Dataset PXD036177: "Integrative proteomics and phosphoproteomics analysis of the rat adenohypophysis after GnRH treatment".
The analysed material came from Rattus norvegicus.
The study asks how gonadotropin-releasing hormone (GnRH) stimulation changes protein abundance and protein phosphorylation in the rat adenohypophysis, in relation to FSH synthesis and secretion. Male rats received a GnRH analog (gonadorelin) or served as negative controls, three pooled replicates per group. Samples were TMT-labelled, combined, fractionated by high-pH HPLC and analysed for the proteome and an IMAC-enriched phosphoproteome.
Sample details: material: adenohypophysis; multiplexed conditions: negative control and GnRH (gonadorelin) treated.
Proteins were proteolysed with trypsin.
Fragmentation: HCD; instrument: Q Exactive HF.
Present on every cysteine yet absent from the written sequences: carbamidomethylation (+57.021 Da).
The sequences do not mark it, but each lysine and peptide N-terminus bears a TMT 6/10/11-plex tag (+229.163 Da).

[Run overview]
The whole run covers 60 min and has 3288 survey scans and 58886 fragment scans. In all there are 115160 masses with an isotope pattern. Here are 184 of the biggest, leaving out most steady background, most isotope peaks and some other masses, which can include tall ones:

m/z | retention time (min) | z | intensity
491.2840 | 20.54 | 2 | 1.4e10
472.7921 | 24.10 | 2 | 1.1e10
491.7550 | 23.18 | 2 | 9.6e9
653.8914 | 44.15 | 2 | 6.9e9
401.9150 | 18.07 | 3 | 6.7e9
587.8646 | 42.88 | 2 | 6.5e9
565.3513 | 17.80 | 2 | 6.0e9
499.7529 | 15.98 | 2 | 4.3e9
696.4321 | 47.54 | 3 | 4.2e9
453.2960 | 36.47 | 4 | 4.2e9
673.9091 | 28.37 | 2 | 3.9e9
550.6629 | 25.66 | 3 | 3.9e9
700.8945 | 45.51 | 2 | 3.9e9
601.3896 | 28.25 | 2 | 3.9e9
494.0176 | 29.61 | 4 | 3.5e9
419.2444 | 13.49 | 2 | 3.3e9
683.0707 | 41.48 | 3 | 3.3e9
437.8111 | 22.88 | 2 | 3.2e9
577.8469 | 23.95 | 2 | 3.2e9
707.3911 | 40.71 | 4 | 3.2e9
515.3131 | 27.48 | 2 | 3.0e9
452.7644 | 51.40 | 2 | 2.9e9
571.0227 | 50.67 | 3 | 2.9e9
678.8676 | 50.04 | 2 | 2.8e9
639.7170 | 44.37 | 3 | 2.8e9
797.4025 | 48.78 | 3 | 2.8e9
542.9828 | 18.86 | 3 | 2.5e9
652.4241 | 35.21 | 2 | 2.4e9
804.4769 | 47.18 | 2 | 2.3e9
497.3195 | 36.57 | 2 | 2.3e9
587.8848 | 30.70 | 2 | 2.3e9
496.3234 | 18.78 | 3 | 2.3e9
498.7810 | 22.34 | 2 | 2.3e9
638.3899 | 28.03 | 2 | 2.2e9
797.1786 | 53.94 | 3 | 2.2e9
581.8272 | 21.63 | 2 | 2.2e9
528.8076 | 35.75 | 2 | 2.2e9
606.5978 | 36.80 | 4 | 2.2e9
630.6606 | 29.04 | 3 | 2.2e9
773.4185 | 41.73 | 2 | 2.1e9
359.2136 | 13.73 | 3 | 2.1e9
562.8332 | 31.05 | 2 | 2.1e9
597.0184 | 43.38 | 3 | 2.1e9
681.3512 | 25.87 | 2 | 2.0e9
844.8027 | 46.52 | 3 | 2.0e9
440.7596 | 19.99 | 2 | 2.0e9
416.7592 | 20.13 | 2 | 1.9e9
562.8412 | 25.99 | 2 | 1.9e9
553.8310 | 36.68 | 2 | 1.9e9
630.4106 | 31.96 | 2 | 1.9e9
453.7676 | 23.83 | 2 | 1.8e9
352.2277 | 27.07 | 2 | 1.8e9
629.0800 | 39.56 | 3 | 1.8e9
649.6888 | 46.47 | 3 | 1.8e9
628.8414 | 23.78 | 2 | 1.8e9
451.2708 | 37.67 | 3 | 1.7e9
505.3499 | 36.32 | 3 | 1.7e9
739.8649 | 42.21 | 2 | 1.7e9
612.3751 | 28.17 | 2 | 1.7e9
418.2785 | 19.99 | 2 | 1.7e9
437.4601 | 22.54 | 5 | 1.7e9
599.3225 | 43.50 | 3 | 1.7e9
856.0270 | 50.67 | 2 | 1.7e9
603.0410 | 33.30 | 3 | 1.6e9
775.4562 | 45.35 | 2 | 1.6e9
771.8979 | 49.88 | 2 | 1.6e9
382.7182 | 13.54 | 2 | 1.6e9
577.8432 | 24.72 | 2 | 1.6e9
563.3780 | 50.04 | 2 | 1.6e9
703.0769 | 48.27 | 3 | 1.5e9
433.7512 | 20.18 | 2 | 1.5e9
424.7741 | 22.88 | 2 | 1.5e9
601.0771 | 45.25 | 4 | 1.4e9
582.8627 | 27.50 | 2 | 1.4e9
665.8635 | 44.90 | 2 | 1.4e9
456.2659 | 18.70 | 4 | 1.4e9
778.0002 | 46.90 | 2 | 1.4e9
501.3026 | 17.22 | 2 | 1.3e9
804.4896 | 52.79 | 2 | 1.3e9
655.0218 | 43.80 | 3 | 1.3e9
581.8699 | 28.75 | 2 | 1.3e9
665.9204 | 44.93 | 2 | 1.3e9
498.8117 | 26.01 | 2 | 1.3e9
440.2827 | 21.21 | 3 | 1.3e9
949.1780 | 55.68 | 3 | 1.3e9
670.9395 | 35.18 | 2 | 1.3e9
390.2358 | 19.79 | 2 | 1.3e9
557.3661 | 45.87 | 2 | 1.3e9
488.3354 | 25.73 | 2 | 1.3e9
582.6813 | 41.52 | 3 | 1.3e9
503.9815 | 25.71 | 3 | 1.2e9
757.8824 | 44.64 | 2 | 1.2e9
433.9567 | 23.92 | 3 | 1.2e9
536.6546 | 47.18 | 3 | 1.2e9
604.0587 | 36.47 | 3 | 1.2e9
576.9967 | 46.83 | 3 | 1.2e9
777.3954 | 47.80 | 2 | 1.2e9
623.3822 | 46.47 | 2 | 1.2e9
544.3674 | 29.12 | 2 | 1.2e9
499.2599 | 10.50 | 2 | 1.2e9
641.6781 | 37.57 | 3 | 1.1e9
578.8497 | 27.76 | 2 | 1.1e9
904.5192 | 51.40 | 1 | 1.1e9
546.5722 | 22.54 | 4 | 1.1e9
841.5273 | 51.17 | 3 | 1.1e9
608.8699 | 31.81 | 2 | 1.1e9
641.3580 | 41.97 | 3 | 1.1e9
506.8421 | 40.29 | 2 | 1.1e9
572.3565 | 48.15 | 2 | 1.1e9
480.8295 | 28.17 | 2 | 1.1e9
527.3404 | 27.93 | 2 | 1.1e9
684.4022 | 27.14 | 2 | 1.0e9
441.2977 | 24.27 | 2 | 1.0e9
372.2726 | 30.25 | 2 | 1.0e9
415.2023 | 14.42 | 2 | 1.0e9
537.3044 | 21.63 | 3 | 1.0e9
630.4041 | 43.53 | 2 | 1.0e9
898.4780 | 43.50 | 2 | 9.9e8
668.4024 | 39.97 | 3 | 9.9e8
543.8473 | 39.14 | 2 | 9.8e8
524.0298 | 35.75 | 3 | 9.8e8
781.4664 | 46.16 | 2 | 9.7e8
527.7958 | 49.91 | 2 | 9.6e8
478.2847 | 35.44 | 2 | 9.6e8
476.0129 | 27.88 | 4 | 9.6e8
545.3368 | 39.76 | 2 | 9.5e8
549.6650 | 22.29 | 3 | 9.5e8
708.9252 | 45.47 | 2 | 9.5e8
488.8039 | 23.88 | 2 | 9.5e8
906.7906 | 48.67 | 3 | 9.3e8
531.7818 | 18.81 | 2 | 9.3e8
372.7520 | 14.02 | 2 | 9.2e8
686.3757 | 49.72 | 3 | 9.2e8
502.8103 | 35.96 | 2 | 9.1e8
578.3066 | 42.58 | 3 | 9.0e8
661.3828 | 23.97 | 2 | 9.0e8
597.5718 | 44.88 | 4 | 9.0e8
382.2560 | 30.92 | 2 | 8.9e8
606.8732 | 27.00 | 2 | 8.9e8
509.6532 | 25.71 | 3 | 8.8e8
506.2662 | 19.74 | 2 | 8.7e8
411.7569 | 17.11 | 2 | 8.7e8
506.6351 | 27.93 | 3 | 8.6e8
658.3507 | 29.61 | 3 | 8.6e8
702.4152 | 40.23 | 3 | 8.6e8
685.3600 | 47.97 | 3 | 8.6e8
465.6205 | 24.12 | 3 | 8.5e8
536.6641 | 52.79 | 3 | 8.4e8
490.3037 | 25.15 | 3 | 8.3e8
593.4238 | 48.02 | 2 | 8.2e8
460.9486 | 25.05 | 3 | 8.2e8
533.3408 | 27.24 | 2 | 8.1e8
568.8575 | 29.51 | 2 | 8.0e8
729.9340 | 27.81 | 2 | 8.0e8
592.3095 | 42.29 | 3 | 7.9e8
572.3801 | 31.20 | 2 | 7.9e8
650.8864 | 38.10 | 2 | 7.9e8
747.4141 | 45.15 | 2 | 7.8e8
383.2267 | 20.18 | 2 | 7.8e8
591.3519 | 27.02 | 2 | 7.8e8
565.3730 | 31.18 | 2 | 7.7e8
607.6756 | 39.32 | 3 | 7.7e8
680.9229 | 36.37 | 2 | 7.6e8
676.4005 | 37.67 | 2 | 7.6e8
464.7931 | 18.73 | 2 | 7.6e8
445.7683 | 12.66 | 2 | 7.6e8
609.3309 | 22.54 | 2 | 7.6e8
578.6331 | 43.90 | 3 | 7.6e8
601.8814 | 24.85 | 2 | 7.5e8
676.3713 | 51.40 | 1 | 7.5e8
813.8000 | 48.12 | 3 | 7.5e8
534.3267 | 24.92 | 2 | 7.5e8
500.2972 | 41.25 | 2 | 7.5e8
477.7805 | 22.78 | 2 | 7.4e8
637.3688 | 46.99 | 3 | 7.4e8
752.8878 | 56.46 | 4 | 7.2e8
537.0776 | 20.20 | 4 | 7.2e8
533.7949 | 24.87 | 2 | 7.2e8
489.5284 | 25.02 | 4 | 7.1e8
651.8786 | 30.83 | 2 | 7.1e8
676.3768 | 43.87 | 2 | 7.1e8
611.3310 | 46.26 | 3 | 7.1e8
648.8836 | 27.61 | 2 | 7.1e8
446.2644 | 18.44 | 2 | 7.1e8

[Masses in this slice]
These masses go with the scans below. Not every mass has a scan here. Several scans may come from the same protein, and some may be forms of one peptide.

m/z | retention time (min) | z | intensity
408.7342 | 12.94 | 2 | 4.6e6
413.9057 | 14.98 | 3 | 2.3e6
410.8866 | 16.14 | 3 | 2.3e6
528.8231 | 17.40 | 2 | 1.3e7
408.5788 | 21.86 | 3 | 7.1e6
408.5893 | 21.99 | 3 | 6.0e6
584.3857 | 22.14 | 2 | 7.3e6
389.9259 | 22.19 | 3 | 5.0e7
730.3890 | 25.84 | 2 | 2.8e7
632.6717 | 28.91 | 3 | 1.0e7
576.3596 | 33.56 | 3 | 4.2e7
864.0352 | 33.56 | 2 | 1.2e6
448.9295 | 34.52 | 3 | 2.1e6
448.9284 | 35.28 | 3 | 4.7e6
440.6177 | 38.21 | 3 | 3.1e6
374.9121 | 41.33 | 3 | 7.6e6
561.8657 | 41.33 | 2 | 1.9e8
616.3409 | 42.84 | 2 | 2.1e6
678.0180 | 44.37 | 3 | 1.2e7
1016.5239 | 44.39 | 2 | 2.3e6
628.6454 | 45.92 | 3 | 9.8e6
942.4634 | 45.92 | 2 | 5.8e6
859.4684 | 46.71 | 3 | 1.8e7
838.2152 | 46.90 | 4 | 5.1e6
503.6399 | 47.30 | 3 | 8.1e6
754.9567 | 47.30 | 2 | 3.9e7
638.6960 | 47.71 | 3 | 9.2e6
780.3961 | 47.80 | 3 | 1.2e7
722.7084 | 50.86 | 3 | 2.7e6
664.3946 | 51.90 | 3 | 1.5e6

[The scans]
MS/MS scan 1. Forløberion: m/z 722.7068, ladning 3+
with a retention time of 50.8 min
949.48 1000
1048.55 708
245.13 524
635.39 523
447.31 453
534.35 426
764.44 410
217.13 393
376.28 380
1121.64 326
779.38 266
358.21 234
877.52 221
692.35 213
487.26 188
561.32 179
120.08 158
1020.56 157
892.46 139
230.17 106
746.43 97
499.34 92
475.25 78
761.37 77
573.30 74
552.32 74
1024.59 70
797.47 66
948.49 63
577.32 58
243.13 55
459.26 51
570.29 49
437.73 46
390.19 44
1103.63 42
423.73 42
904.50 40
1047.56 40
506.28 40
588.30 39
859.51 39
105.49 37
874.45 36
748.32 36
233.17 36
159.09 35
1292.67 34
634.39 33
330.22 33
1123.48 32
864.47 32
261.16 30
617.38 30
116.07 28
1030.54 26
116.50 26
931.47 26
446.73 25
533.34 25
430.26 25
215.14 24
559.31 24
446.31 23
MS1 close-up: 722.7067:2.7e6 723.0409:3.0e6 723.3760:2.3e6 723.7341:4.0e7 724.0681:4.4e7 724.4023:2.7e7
Proposed sequence: GLVPSNFVDFIQDNESR (0.60); alternatively none of these (0.40)
Explained peaks:
ion	m/z
immonium F	120.08
whole tag	230.17
y2-NH3+	245.13
b3+	499.34
y6+	748.32
b6+	797.47
y16-H2O++	931.47
y9+	1123.48

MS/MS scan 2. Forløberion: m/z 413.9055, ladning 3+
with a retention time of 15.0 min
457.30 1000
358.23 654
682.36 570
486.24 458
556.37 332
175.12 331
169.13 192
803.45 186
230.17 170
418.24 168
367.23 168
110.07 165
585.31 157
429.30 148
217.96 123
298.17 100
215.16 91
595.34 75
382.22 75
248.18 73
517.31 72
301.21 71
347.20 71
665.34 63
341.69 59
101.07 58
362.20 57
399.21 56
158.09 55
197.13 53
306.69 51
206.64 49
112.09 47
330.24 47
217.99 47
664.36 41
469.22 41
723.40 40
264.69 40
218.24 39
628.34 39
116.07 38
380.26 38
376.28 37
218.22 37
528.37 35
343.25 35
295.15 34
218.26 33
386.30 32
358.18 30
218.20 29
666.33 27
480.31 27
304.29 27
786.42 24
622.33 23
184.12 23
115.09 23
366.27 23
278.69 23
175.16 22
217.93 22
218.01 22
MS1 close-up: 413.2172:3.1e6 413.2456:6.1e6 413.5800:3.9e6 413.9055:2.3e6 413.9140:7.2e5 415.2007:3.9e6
Proposed sequence: HLDQVATAR (0.99)
Explained peaks:
ion	m/z
immonium Q	101.07
immonium H	110.07
immonium R-NH3	112.09
y1-NH3+	158.09
y1+	175.12
b1++	184.12
whole tag	230.17
b3++	298.17
y3+	347.20
b4++	362.20
b1+	367.23
y4+	418.24
b2+	480.31
y5+	517.31
b3+	595.34
y6-NH3+	628.34
b4+	723.40

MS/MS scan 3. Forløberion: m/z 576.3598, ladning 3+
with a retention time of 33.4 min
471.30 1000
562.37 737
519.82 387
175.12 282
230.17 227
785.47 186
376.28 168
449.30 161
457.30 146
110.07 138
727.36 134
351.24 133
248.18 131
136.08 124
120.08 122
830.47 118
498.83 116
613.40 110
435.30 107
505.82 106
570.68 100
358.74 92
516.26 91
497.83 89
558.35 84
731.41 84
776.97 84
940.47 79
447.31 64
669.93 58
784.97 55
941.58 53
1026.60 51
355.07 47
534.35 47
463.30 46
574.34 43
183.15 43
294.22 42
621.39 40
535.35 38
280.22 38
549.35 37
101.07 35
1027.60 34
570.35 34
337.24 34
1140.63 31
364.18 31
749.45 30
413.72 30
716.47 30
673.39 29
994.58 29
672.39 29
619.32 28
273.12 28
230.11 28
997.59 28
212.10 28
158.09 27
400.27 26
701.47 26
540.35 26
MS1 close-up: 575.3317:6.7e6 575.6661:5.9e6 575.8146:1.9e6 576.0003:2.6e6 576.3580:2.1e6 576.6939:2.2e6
Proposed sequence: KNPVVTQLVDR (0.99)
Explained peaks:
ion	m/z
immonium Q	101.07
y1-NH3+	158.09
y1+	175.12
whole tag	230.17
y2-NH3+	273.12
b1++	294.22
b2++	351.24
b4++	449.30
b5++	498.83
b6-H2O++	540.35
b6++	549.35
precursor-H2O+++	570.35
precursor-NH3+++	570.68
b7++	613.40
b8++	669.93
b2+	701.47
y6+	731.41
b10++	776.97
y7+	830.47
y9+	1026.60
y10+	1140.63

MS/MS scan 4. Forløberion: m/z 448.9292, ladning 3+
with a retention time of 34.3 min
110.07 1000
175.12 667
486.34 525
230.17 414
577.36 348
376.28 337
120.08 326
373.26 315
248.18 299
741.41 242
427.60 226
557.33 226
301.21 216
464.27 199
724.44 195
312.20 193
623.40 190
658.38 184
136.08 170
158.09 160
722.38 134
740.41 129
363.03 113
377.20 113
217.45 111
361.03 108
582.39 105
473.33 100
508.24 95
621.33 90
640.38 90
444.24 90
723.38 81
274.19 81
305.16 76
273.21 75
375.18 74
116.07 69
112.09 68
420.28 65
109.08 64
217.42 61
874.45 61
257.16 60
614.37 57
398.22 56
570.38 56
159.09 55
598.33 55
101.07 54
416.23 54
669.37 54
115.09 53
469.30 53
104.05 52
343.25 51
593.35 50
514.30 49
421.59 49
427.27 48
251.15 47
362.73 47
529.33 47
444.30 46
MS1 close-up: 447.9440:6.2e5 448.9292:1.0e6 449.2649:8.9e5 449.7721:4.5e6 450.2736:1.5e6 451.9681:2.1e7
Proposed sequence: M(+15.99)MLTHLVVR (0.90); alternatively MM(+15.99)LTHLVVR (0.05)
The peaks do not settle the modification site.
Explained peaks for the leading candidate:
ion	m/z
immonium M	104.05
immonium H	110.07
immonium R-NH3	112.09
y1-NH3+	158.09
y1+	175.12
whole tag	230.17
int(HL)	251.15
y2-NH3+	257.16
y2+	274.19
y5++	312.20
y6++	362.73
y3+	373.26
b1+	377.20
precursor-CH4SO+++	427.60
y4+	486.34
b2+	508.24
b3-CH4SO+	557.33
b3+	621.33
y5+	623.40
b4-CH4SO+	658.38
b4+	722.38
y6+	724.44

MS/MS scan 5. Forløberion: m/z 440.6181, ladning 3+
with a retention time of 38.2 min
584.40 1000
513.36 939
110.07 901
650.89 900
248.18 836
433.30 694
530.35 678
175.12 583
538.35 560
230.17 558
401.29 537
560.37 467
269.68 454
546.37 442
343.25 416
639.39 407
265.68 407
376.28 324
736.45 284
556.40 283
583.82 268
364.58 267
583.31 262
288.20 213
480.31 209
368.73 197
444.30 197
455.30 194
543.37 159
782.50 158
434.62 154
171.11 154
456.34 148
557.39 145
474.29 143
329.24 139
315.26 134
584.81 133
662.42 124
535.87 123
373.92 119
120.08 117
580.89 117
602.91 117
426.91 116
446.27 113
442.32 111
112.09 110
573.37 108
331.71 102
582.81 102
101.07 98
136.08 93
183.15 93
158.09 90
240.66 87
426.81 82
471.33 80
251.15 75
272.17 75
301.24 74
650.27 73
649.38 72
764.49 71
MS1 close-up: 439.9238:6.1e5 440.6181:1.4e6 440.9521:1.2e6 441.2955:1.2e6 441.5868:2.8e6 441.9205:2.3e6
Proposed sequence: LLGAPTHILR (0.99)
Explained peaks:
ion	m/z
immonium H	110.07
immonium R-NH3	112.09
y1-NH3+	158.09
int(LG)	171.11
y1+	175.12
whole tag	230.17
int(HI)	251.15
y4++	269.68
y2+	288.20
a1+	315.26
b1+	343.25
y6++	368.73
y3+	401.29
precursor-H2O+++	434.62
b2+	456.34
b3+	513.36
y4+	538.35
a4+	556.40
b9++	573.37
b4+	584.40
y5+	639.39
y6+	736.45
b6-H2O+	764.49
b6+	782.50

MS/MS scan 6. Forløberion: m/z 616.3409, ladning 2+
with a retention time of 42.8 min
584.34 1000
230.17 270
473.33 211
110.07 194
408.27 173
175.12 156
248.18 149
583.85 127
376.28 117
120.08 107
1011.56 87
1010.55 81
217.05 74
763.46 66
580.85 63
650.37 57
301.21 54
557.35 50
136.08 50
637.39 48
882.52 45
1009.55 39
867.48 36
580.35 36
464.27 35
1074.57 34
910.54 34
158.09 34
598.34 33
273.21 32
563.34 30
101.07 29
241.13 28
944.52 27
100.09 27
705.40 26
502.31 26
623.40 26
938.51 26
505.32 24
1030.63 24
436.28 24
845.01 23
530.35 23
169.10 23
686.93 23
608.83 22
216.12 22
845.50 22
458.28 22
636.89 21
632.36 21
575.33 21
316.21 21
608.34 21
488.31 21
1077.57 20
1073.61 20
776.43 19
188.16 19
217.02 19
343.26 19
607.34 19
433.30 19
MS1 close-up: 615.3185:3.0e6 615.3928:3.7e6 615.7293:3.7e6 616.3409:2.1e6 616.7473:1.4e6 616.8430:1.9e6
Proposed sequence: AYVSLFM(+15.99)R (0.99)
Explained peaks:
ion	m/z
immonium F	120.08
immonium Y	136.08
y1-NH3+	158.09
y1+	175.12
whole tag	230.17
a1+	273.21
b1+	301.21
a2+	436.28
b2+	464.27
b3+	563.34
precursor-CH4SO++	584.34
precursor-H2O++	607.34
b4-H2O+	632.36
b4+	650.37
b5+	763.46
y7-CH4SO+	867.48

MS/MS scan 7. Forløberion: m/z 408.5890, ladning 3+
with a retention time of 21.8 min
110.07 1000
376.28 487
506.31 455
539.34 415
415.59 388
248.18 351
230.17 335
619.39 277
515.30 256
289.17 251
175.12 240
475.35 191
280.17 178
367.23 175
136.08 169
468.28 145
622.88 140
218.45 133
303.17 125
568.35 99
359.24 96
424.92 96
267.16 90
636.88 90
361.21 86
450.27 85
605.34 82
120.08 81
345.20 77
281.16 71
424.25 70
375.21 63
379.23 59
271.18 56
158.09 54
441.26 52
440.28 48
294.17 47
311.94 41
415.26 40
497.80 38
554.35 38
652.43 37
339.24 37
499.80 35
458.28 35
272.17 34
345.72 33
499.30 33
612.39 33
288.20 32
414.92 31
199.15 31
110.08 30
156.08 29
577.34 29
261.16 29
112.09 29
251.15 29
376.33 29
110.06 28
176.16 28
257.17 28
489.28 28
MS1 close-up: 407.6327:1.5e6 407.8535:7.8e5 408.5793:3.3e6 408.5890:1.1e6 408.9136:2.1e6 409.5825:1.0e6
Proposed sequence: DLGPHVK (0.98)
Explained peaks:
ion	m/z
immonium H	110.07
whole tag	230.17
b1+	345.20
b5++	375.21
y1+	376.28
y6++	440.28
b2+	458.28
y2+	475.35
b3+	515.30
Likely interfering peptide: HTHLFALR (3+), giving y1+ 175.12, y2+ 288.20, y3+ 359.24, b2+ 468.28, y4+ 506.31, b3+ 605.34, y5+ 619.39

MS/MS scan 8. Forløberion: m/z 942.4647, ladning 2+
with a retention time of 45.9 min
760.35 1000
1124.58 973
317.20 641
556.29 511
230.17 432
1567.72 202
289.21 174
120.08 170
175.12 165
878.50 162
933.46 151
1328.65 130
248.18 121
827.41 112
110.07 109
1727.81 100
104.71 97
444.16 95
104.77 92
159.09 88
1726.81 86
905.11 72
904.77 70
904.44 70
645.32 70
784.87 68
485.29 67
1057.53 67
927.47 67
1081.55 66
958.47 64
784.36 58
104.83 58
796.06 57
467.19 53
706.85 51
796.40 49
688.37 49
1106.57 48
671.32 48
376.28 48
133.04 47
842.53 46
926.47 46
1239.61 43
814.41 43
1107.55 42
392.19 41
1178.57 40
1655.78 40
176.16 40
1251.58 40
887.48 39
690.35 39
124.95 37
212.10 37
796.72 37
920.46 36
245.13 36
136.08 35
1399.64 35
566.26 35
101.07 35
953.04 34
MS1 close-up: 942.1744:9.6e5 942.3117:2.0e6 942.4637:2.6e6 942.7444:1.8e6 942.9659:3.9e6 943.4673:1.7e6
Proposed sequence: SPACDPTVGVDFFSR (0.99)
Explained peaks:
ion	m/z
immonium F	120.08
immonium C(cam)	133.04
y1+	175.12
whole tag	230.17
y2-NH3+	245.13
a1+	289.21
b1+	317.20
y3-NH3+	392.19
int(PACD)	444.16
b3+	485.29
y4+	556.29
b4+	645.32
y5+	671.32
b5+	760.35
y14++	784.36
y14++ iso1	784.87
y7+	827.41
y8+	926.47
precursor-H2O++	933.46
b8+	1057.53
y10-H2O+	1106.57
y10-NH3+	1107.55
y10+	1124.58
y11+	1239.61
b11+	1328.65
y12+	1399.64
y14+	1567.72

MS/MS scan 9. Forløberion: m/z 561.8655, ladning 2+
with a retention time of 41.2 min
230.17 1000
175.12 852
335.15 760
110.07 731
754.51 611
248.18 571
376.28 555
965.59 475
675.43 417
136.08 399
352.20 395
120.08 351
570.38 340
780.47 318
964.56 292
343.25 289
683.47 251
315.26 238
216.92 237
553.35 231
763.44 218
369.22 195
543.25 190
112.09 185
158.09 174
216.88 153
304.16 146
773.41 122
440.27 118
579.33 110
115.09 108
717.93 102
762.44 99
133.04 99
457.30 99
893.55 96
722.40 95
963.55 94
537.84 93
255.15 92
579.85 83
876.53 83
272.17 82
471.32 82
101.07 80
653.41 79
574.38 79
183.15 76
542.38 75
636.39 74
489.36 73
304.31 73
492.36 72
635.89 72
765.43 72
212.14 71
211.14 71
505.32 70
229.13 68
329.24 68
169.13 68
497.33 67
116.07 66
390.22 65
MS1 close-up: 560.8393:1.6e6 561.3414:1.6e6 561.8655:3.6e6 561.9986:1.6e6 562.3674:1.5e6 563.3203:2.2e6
Proposed sequence: INLIAPPR (0.99)
Explained peaks:
ion	m/z
immonium R-NH3	112.09
y1-NH3+	158.09
y1+	175.12
whole tag	230.17
y2-NH3+	255.15
y2+	272.17
a1+	315.26
b1+	343.25
y3-NH3+	352.20
y3+	369.22
y4+	440.27
b2+	457.30
y5+	553.35
b3+	570.38
b4+	683.47
b5+	754.51
y7-NH3+	763.44
y7+	780.47

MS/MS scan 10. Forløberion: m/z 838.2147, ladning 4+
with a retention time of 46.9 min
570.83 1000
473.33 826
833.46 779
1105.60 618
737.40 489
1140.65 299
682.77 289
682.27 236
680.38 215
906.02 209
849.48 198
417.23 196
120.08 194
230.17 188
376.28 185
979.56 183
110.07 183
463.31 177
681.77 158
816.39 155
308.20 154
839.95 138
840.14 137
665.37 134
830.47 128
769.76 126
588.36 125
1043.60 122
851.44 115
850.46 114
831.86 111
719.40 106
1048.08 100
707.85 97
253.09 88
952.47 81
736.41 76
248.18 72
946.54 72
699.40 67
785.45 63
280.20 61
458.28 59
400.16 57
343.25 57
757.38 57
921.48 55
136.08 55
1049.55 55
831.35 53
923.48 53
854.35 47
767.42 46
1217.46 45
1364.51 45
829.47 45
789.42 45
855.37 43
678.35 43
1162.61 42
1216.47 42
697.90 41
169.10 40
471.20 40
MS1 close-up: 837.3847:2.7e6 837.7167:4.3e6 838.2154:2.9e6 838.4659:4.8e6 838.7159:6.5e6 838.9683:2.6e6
Proposed sequence: IDENDVSKPLQIFHDPPLPASDSK (0.99)
Explained peaks:
ion	m/z
immonium H	110.07
immonium F	120.08
int(PA)	169.10
whole tag	230.17
int(HD)	253.09
int(PPL)	308.20
b1+	343.25
y1+	376.28
int(FHD)	400.16
y6++	417.23
b2+	458.28
y2+	463.31
y9++	570.83
y4+	665.37
b8++	680.38
y5+	736.41
b15+++	737.40
b16+++	769.76
b10++	785.45
b5+	816.39
y6+	833.46
b11++	849.48
b12++	906.02
y7+	946.54
b13++	979.56
y8+	1043.60
b14++	1048.08
b15++	1105.60
y9+	1140.65

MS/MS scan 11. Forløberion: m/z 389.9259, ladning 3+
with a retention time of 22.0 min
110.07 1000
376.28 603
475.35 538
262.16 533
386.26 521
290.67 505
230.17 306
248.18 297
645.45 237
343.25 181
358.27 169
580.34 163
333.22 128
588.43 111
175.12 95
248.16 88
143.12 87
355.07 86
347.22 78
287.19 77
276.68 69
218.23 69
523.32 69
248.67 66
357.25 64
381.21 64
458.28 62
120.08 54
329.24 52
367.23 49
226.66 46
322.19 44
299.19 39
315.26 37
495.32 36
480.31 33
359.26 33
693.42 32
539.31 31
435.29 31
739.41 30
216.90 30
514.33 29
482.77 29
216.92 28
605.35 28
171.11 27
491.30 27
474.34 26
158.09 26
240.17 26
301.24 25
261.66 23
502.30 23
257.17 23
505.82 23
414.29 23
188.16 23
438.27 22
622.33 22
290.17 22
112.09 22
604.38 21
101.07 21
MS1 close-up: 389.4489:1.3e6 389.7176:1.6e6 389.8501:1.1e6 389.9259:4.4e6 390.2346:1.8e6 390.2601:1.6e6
Proposed sequence: GVHGLVK (0.99)
Explained peaks:
ion	m/z
immonium H	110.07
int(GL-CO)	143.12
int(GL)	171.11
whole tag	230.17
b3++	262.16
b1+	287.19
b4++	290.67
b5++	347.22
a2+	358.27
y1+	376.28
b2+	386.26
y2+	475.35
a3+	495.32
b3+	523.32
b4+	580.34
y3+	588.43
y4+	645.45
b5+	693.42

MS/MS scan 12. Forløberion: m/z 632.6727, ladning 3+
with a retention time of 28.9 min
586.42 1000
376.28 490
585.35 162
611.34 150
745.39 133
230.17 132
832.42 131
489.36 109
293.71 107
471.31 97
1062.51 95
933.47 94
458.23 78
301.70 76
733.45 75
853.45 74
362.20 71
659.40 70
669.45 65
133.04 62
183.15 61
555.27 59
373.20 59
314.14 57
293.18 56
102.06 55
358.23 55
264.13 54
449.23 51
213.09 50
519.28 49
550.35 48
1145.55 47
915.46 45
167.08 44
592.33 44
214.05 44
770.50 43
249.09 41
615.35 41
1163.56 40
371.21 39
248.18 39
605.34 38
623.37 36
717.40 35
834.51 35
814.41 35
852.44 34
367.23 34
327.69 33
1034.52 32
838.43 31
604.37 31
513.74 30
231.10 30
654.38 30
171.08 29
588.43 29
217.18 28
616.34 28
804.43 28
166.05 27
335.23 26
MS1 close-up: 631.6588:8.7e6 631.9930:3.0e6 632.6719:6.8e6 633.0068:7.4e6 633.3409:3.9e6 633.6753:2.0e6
Proposed sequence: AGLNCSTETM(+15.99)PIK (0.99)
Explained peaks:
ion	m/z
immonium E	102.06
immonium C(cam)	133.04
whole tag	230.17
int(TM(+15.99))	249.09
y3++	293.71
y4-CH4SO++	335.23
b2+	358.23
y4++	367.23
y1+	376.28
b3+	471.31
y2+	489.36
b4+	585.35
y3+	586.42
precursor-CH4SO+++	611.34
y4-CH4SO+	669.45
a5+	717.40
y4+	733.45
b5+	745.39
y5-CH4SO+	770.50
a6+	804.43
b6-H2O+	814.41
b6+	832.42
b7-H2O+	915.46
b7+	933.47
b8+	1062.51
b9-H2O+	1145.55
b9+	1163.56

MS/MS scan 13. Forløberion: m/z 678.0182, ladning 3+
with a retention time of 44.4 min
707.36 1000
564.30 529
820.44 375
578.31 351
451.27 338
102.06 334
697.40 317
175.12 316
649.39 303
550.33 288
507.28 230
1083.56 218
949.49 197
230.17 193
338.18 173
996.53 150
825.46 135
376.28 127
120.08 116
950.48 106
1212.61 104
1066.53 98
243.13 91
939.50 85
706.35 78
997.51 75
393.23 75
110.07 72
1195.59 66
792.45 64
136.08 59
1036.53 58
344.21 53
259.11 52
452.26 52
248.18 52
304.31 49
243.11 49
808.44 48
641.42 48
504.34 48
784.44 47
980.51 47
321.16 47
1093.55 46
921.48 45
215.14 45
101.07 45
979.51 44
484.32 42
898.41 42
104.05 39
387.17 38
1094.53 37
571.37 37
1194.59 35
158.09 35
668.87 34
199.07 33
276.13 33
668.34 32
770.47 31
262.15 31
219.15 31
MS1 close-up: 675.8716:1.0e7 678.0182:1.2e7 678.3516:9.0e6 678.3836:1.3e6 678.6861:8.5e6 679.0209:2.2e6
Proposed sequence: YNAELESGNQFVLYR (0.99)
Explained peaks:
ion	m/z
immonium Q	101.07
immonium E	102.06
immonium F	120.08
immonium Y	136.08
y1-NH3+	158.09
y1+	175.12
int(EL-CO)	215.14
whole tag	230.17
int(NQ)	243.11
int(EL)	243.13
int(SGN)	259.11
int(QF)	276.13
y2-NH3+	321.16
y2+	338.18
int(SGNQ)	387.17
b1+	393.23
y3+	451.27
b2+	507.28
y4+	550.33
b3+	578.31
y5+	697.40
b4+	707.36
a5+	792.45
y6-NH3+	808.44
b5+	820.44
y6+	825.46
y7+	939.50
b6+	949.49
y8-NH3+	979.51
y8-NH3+ iso1	980.51
y8+	996.53
b7+	1036.53
y9-NH3+	1066.53
y9+	1083.56
b8+	1093.55
y10-H2O+	1194.59
y10-NH3+	1195.59
y10+	1212.61

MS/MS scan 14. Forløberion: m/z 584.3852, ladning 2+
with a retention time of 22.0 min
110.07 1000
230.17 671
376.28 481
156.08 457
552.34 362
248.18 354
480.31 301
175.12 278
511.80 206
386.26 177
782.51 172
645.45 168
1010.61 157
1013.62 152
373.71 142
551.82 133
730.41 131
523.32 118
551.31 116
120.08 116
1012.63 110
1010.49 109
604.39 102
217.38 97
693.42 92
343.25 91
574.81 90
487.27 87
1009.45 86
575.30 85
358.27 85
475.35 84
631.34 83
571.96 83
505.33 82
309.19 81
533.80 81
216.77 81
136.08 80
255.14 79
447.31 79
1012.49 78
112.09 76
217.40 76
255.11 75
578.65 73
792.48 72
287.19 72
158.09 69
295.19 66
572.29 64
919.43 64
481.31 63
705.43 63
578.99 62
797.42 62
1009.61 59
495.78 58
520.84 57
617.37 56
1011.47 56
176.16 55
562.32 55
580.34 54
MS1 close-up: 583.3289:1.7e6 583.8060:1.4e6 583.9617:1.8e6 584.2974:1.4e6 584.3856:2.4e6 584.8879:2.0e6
The same neutral mass as scan 11, at another charge and at about the same time. The peaks in common include scan 11's b1+, b2+, b3+, b4+, b5+, y1+, y2+ and y4+.
Proposed sequence: GVHGLVK (0.99)
Explained peaks:
ion	m/z
immonium H	110.07
whole tag	230.17
b1+	287.19
a2+	358.27
y1+	376.28
b2+	386.26
y2+	475.35
b3+	523.32
b4-H2O+	562.32
b4+	580.34
y4+	645.45
b5+	693.42
y5+	782.51
b6+	792.48

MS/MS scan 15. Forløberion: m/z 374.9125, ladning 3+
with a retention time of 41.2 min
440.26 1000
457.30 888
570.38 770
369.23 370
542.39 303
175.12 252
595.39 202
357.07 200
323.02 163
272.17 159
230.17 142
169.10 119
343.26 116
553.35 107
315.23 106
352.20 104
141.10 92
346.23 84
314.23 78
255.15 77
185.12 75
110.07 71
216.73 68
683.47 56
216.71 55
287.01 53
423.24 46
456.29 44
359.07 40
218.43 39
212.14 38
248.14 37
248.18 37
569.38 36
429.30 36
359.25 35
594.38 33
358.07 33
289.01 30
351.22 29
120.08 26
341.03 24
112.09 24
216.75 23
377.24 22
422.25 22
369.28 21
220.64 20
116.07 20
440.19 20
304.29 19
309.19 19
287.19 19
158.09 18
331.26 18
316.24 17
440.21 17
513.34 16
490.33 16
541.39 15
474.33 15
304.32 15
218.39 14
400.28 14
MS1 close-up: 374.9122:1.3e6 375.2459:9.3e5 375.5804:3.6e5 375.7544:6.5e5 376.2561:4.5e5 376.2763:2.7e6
The same neutral mass as scan 9, at another charge and at about the same time. The peaks in common include that scan's b2+, b3+, b4+, y1+, y2+, y3+, y4+ and y5+.
Proposed sequence: INLIAPPR (0.99)
Explained peaks:
ion	m/z
immonium R-NH3	112.09
int(AP-CO)	141.10
y1-NH3+	158.09
int(AP)	169.10
y1+	175.12
y3++	185.12
y4++	220.64
whole tag	230.17
y2-NH3+	255.15
y2+	272.17
b1+	343.26
y3-H2O+	351.22
y3-NH3+	352.20
y3+	369.23
y4-H2O+	422.25
y4-NH3+	423.24
a2+	429.30
y4+	440.26
b2+	457.30
a3+	542.39
y5+	553.35
b3+	570.38
b4+	683.47

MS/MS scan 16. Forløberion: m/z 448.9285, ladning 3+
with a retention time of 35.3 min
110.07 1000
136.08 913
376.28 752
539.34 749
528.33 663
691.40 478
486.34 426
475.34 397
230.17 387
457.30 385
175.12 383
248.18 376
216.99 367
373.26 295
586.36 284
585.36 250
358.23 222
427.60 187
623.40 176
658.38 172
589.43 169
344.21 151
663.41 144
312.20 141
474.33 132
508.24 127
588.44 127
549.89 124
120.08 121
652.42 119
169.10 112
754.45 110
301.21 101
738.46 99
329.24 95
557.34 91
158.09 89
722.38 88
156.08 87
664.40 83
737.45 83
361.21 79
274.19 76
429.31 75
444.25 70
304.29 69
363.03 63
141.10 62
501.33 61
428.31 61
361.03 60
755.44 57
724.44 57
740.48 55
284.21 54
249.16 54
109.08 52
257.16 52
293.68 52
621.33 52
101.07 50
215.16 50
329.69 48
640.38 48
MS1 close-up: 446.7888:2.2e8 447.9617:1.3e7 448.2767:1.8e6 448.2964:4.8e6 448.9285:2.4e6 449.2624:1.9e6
Same precursor as scan 4. A modification may sit on another residue here, which would move the fragments between the two sites. The peaks in common include scan 4's b4+, y1+, y2+, y3+, y4+, y5+, y5++ and y6+.
Proposed sequence: MM(+15.99)LTHLVVR (0.90); alternatively M(+15.99)MLTHLVVR (0.05)
The peaks do not settle the modification site.
Explained peaks for the leading candidate:
ion	m/z
immonium H	110.07
y1-NH3+	158.09
y1+	175.12
whole tag	230.17
y2-NH3+	257.16
y2+	274.19
y5++	312.20
b1+	361.21
y3+	373.26
precursor-CH4SO+++	427.60
b2-CH4SO+	444.25
y4+	486.34
b2+	508.24
b3-CH4SO+	557.34
b3+	621.33
y5+	623.40
b4-CH4SO+	658.38
b4+	722.38
y6+	724.44

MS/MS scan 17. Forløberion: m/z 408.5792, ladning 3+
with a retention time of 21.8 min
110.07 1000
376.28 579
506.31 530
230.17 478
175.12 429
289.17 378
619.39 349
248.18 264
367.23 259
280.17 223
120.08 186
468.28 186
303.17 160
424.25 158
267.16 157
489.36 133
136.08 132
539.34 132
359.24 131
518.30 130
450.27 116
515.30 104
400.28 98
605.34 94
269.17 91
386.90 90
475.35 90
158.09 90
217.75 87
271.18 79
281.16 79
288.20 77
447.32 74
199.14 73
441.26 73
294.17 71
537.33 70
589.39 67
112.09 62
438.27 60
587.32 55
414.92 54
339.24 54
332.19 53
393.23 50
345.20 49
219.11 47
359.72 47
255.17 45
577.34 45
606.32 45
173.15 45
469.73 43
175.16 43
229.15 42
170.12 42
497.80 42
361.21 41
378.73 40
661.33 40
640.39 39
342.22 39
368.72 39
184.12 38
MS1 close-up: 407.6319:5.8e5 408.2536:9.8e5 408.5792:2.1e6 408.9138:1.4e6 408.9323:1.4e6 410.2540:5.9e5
Proposed sequence: HTHLFALR (0.99)
Explained peaks:
ion	m/z
immonium H	110.07
immonium R-NH3	112.09
immonium F	120.08
y1-NH3+	158.09
y1+	175.12
b1++	184.12
int(FA)	219.11
whole tag	230.17
y2-NH3+	271.18
y2+	288.20
b3-H2O++	294.17
b3++	303.17
a1+	339.24
y3-NH3+	342.22
y3+	359.24
b4++	359.72
b1+	367.23
y6++	378.73
b5-H2O++	424.25
b2-H2O+	450.27
b2+	468.28
y4+	506.31
a3+	577.34
b3-H2O+	587.32
b3+	605.34
y5+	619.39

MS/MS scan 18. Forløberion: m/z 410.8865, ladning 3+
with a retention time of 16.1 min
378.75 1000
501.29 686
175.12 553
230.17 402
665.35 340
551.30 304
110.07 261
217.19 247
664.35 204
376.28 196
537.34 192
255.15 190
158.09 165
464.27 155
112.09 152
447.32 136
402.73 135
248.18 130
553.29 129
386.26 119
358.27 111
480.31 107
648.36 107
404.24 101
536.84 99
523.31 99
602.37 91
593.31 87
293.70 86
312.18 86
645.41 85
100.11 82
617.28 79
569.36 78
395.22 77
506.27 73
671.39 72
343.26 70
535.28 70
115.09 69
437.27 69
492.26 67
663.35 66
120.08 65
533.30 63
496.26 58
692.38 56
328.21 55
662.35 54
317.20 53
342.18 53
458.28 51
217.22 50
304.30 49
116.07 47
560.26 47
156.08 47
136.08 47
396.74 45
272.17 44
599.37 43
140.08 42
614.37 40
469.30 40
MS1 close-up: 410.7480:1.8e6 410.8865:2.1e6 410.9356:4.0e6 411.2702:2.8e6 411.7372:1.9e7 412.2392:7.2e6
Proposed sequence: GVDLGTM(+15.99)HR (0.99)
Explained peaks:
ion	m/z
immonium H	110.07
immonium R-NH3	112.09
y1-NH3+	158.09
y1+	175.12
whole tag	230.17
y2+	312.18
a2+	358.27
b2+	386.26
y3-CH4SO+	395.22
y4-CH4SO+	496.26
b3+	501.29
y5-CH4SO+	553.29
y4+	560.26
b4+	614.37
y5+	617.28
b5+	671.39

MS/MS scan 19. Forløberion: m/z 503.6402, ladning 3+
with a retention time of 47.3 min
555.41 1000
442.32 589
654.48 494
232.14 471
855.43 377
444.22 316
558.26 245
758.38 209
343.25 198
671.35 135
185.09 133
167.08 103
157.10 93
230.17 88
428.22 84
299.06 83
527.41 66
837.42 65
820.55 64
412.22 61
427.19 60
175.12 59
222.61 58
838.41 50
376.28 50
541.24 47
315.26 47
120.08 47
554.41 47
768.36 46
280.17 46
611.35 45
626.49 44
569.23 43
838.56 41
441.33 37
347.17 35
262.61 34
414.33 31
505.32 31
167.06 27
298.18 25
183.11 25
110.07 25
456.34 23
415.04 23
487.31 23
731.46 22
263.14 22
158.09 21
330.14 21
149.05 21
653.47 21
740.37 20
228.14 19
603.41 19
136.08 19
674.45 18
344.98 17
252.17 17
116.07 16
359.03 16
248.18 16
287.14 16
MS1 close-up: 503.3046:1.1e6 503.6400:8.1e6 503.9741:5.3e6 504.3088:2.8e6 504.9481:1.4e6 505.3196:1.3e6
Proposed sequence: IVIVPSLNPDGR (0.99)
Explained peaks:
ion	m/z
int(PS-CO)	157.10
y1-NH3+	158.09
int(PS-H2O)	167.08
y1+	175.12
int(PS)	185.09
y4++	222.61
int(LN)	228.14
whole tag	230.17
y2+	232.14
int(PSL-H2O)	280.17
int(PSL)	298.18
a1+	315.26
y3-NH3+	330.14
b1+	343.25
y3+	347.17
int(PSLN)	412.22
a2+	414.33
y4-NH3+	427.19
y8++	428.22
b2+	442.32
y4+	444.22
a3+	527.41
y5-NH3+	541.24
b3+	555.41
y5+	558.26
b4+	654.48
y6+	671.35
y7-H2O+	740.37
y7+	758.38
b6-H2O+	820.55
y8-H2O+	837.42
y8-NH3+	838.41
b6+	838.56
y8+	855.43

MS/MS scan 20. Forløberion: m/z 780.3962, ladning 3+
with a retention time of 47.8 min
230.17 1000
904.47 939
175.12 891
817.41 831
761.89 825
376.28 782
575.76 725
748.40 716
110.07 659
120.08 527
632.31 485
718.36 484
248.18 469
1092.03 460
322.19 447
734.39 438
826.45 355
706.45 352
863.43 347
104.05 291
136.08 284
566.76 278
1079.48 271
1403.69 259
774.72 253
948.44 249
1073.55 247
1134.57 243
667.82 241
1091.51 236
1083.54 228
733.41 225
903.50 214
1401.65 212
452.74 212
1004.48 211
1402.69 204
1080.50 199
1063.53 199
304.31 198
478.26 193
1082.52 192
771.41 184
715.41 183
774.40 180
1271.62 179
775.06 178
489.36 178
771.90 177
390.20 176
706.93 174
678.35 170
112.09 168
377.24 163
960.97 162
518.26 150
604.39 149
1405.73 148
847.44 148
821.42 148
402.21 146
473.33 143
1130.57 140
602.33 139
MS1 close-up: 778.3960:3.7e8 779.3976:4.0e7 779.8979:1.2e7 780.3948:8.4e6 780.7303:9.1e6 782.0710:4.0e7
Proposed sequence: CQALDMMISRPPGFSPFR (0.99)
Explained peaks:
ion	m/z
immonium M	104.05
immonium R-NH3	112.09
immonium F	120.08
y1+	175.12
whole tag	230.17
y2+	322.19
b1+	390.20
y3-NH3+	402.21
y8++	452.74
b2+	518.26
b10++	718.36
y13++	761.89
precursor-H2O+++	774.40
precursor-NH3+++	774.72
b5+	817.41
y8+	904.47
b6+	948.44
b15++	960.97
b7+	1079.48
y10-NH3+	1130.57

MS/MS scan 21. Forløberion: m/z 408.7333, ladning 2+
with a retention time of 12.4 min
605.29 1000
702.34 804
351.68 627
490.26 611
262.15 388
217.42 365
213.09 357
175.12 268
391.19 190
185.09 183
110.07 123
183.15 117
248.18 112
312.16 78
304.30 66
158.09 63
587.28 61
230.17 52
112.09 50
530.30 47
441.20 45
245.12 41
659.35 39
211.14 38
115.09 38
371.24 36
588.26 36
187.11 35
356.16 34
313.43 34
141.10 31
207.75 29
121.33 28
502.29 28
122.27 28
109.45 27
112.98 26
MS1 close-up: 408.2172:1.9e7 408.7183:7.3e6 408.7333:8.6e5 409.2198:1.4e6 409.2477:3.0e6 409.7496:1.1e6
Proposed sequence: unassigned

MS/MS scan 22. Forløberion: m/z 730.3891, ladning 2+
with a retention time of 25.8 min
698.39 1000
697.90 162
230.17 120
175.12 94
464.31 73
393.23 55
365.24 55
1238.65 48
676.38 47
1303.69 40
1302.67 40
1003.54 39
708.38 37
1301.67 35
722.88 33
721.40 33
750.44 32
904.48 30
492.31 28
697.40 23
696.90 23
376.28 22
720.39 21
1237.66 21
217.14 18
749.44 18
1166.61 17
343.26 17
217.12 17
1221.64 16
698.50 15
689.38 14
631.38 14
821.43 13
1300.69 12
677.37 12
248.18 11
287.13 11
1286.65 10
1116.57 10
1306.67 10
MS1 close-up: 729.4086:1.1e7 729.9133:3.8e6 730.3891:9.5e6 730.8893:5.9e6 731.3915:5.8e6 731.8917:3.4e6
Proposed sequence: YVM(+15.99)TTTTLER (0.99)
Explained peaks:
ion	m/z
y1+	175.12
whole tag	230.17
y2-NH3+	287.13
a1+	365.24
b1+	393.23
a2+	464.31
b2+	492.31
precursor-CH4SO++	698.39
y6+	720.39
y7+	821.43
y8-CH4SO+	904.48
y9-CH4SO+	1003.54

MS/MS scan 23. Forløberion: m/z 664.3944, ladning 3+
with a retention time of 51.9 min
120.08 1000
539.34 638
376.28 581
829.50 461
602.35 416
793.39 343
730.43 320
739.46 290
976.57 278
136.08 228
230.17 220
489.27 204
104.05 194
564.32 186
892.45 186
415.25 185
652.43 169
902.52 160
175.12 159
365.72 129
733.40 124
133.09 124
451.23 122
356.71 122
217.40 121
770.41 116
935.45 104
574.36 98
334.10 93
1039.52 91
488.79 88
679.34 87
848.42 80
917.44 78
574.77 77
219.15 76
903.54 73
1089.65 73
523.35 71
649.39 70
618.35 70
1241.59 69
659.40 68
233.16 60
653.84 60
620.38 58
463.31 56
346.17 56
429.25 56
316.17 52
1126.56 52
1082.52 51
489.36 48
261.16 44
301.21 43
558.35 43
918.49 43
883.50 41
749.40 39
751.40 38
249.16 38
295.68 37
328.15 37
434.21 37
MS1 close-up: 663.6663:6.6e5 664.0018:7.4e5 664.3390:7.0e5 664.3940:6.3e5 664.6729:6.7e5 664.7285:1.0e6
Proposed sequence: TVQTAVFLYSLYK (0.99)
Explained peaks:
ion	m/z
immonium F	120.08
immonium Y	136.08
whole tag	230.17
int(FL-CO)	233.16
int(FL)	261.16
y1+	376.28
y2+	539.34
y3+	652.43
b4+	659.40
b5+	730.43
y4+	739.46
b6+	829.50
y5+	902.52
b7+	976.57
b8+	1089.65

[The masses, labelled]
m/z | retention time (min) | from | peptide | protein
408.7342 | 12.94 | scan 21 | unknown | -
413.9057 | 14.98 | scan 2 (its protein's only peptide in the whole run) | HLDQVATAR | Vav1 (rests on one peptide)
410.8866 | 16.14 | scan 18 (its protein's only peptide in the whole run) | GVDLGTM(+15.99)HR | Mtif3 (rests on one peptide)
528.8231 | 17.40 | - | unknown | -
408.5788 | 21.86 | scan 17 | HTHLFALR | Map1
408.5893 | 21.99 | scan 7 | DLGPHVK | Rimbp2
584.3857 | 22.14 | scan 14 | GVHGLVK | Cpd
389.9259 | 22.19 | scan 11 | GVHGLVK | Cpd
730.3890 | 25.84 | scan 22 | YVM(+15.99)TTTTLER | Eif2s1
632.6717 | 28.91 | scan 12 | AGLNCSTETM(+15.99)PIK | Eif2s1
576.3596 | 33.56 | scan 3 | KNPVVTQLVDR | Cpd
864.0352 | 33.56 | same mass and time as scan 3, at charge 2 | KNPVVTQLVDR | Cpd
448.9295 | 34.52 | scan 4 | M(+15.99)MLTHLVVR (site uncertain) | Chd4
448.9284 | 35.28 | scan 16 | MM(+15.99)LTHLVVR (site uncertain) | Chd4
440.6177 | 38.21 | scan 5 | LLGAPTHILR | Med14
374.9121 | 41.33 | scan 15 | INLIAPPR | Eif2s1
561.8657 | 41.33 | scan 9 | INLIAPPR | Eif2s1
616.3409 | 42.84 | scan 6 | AYVSLFM(+15.99)R | Chd4
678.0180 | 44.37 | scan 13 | YNAELESGNQFVLYR | Map1
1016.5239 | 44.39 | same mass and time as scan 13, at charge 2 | YNAELESGNQFVLYR | Map1
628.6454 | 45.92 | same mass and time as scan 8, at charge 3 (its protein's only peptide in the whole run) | SPACDPTVGVDFFSR | Rab39a (rests on one peptide)
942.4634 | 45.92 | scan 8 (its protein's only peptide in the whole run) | SPACDPTVGVDFFSR | Rab39a (rests on one peptide)
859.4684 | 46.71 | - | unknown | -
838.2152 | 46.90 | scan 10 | IDENDVSKPLQIFHDPPLPASDSK | Med14
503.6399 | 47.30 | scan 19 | IVIVPSLNPDGR | Cpd
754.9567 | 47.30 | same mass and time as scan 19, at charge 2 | IVIVPSLNPDGR | Cpd
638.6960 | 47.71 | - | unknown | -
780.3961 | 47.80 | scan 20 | CQALDMMISRPPGFSPFR | Map1 (or a close relative)
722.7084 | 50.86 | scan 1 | GLVPSNFVDFIQDNESR (uncertain) | Rimbp2, if the peptide is right
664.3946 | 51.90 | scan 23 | TVQTAVFLYSLYK | Chd4

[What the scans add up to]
- Scans 3, 11, 14 and 19: 3 peptides of Carboxypeptidase D (Cpd, Q9JHW1). These scans cover residues 1015-1025, 1028-1039 and 1212-1218 of its 1378 residues.
- Scans 4, 6, 16 and 23: 3 peptides of Chromodomain-helicase-DNA-binding protein 4 (Chd4, E9PU01). These scans cover residues 758-770, 1192-1200 and 1458-1465 of its 1928 residues.
- Scans 5 and 10: 2 peptides of Mediator of RNA polymerase II transcription subunit 14 (Med14, D4A020). These scans cover residues 367-390 and 1310-1319 of its 1459 residues.
- Scans 9, 12, 15 and 22: 3 peptides of Eukaryotic translation initiation factor 2 subunit 1 (Eif2s1, P68101). These scans cover residues 214-244 of its 315 residues.
- Scans 13, 17 and 20: 3 peptides of T-kininogen 1 (Map1, P01048). These scans cover residues 44-58, 172-179 and 369-386 of its 430 residues. 1 of the peptides could also come from a close relative.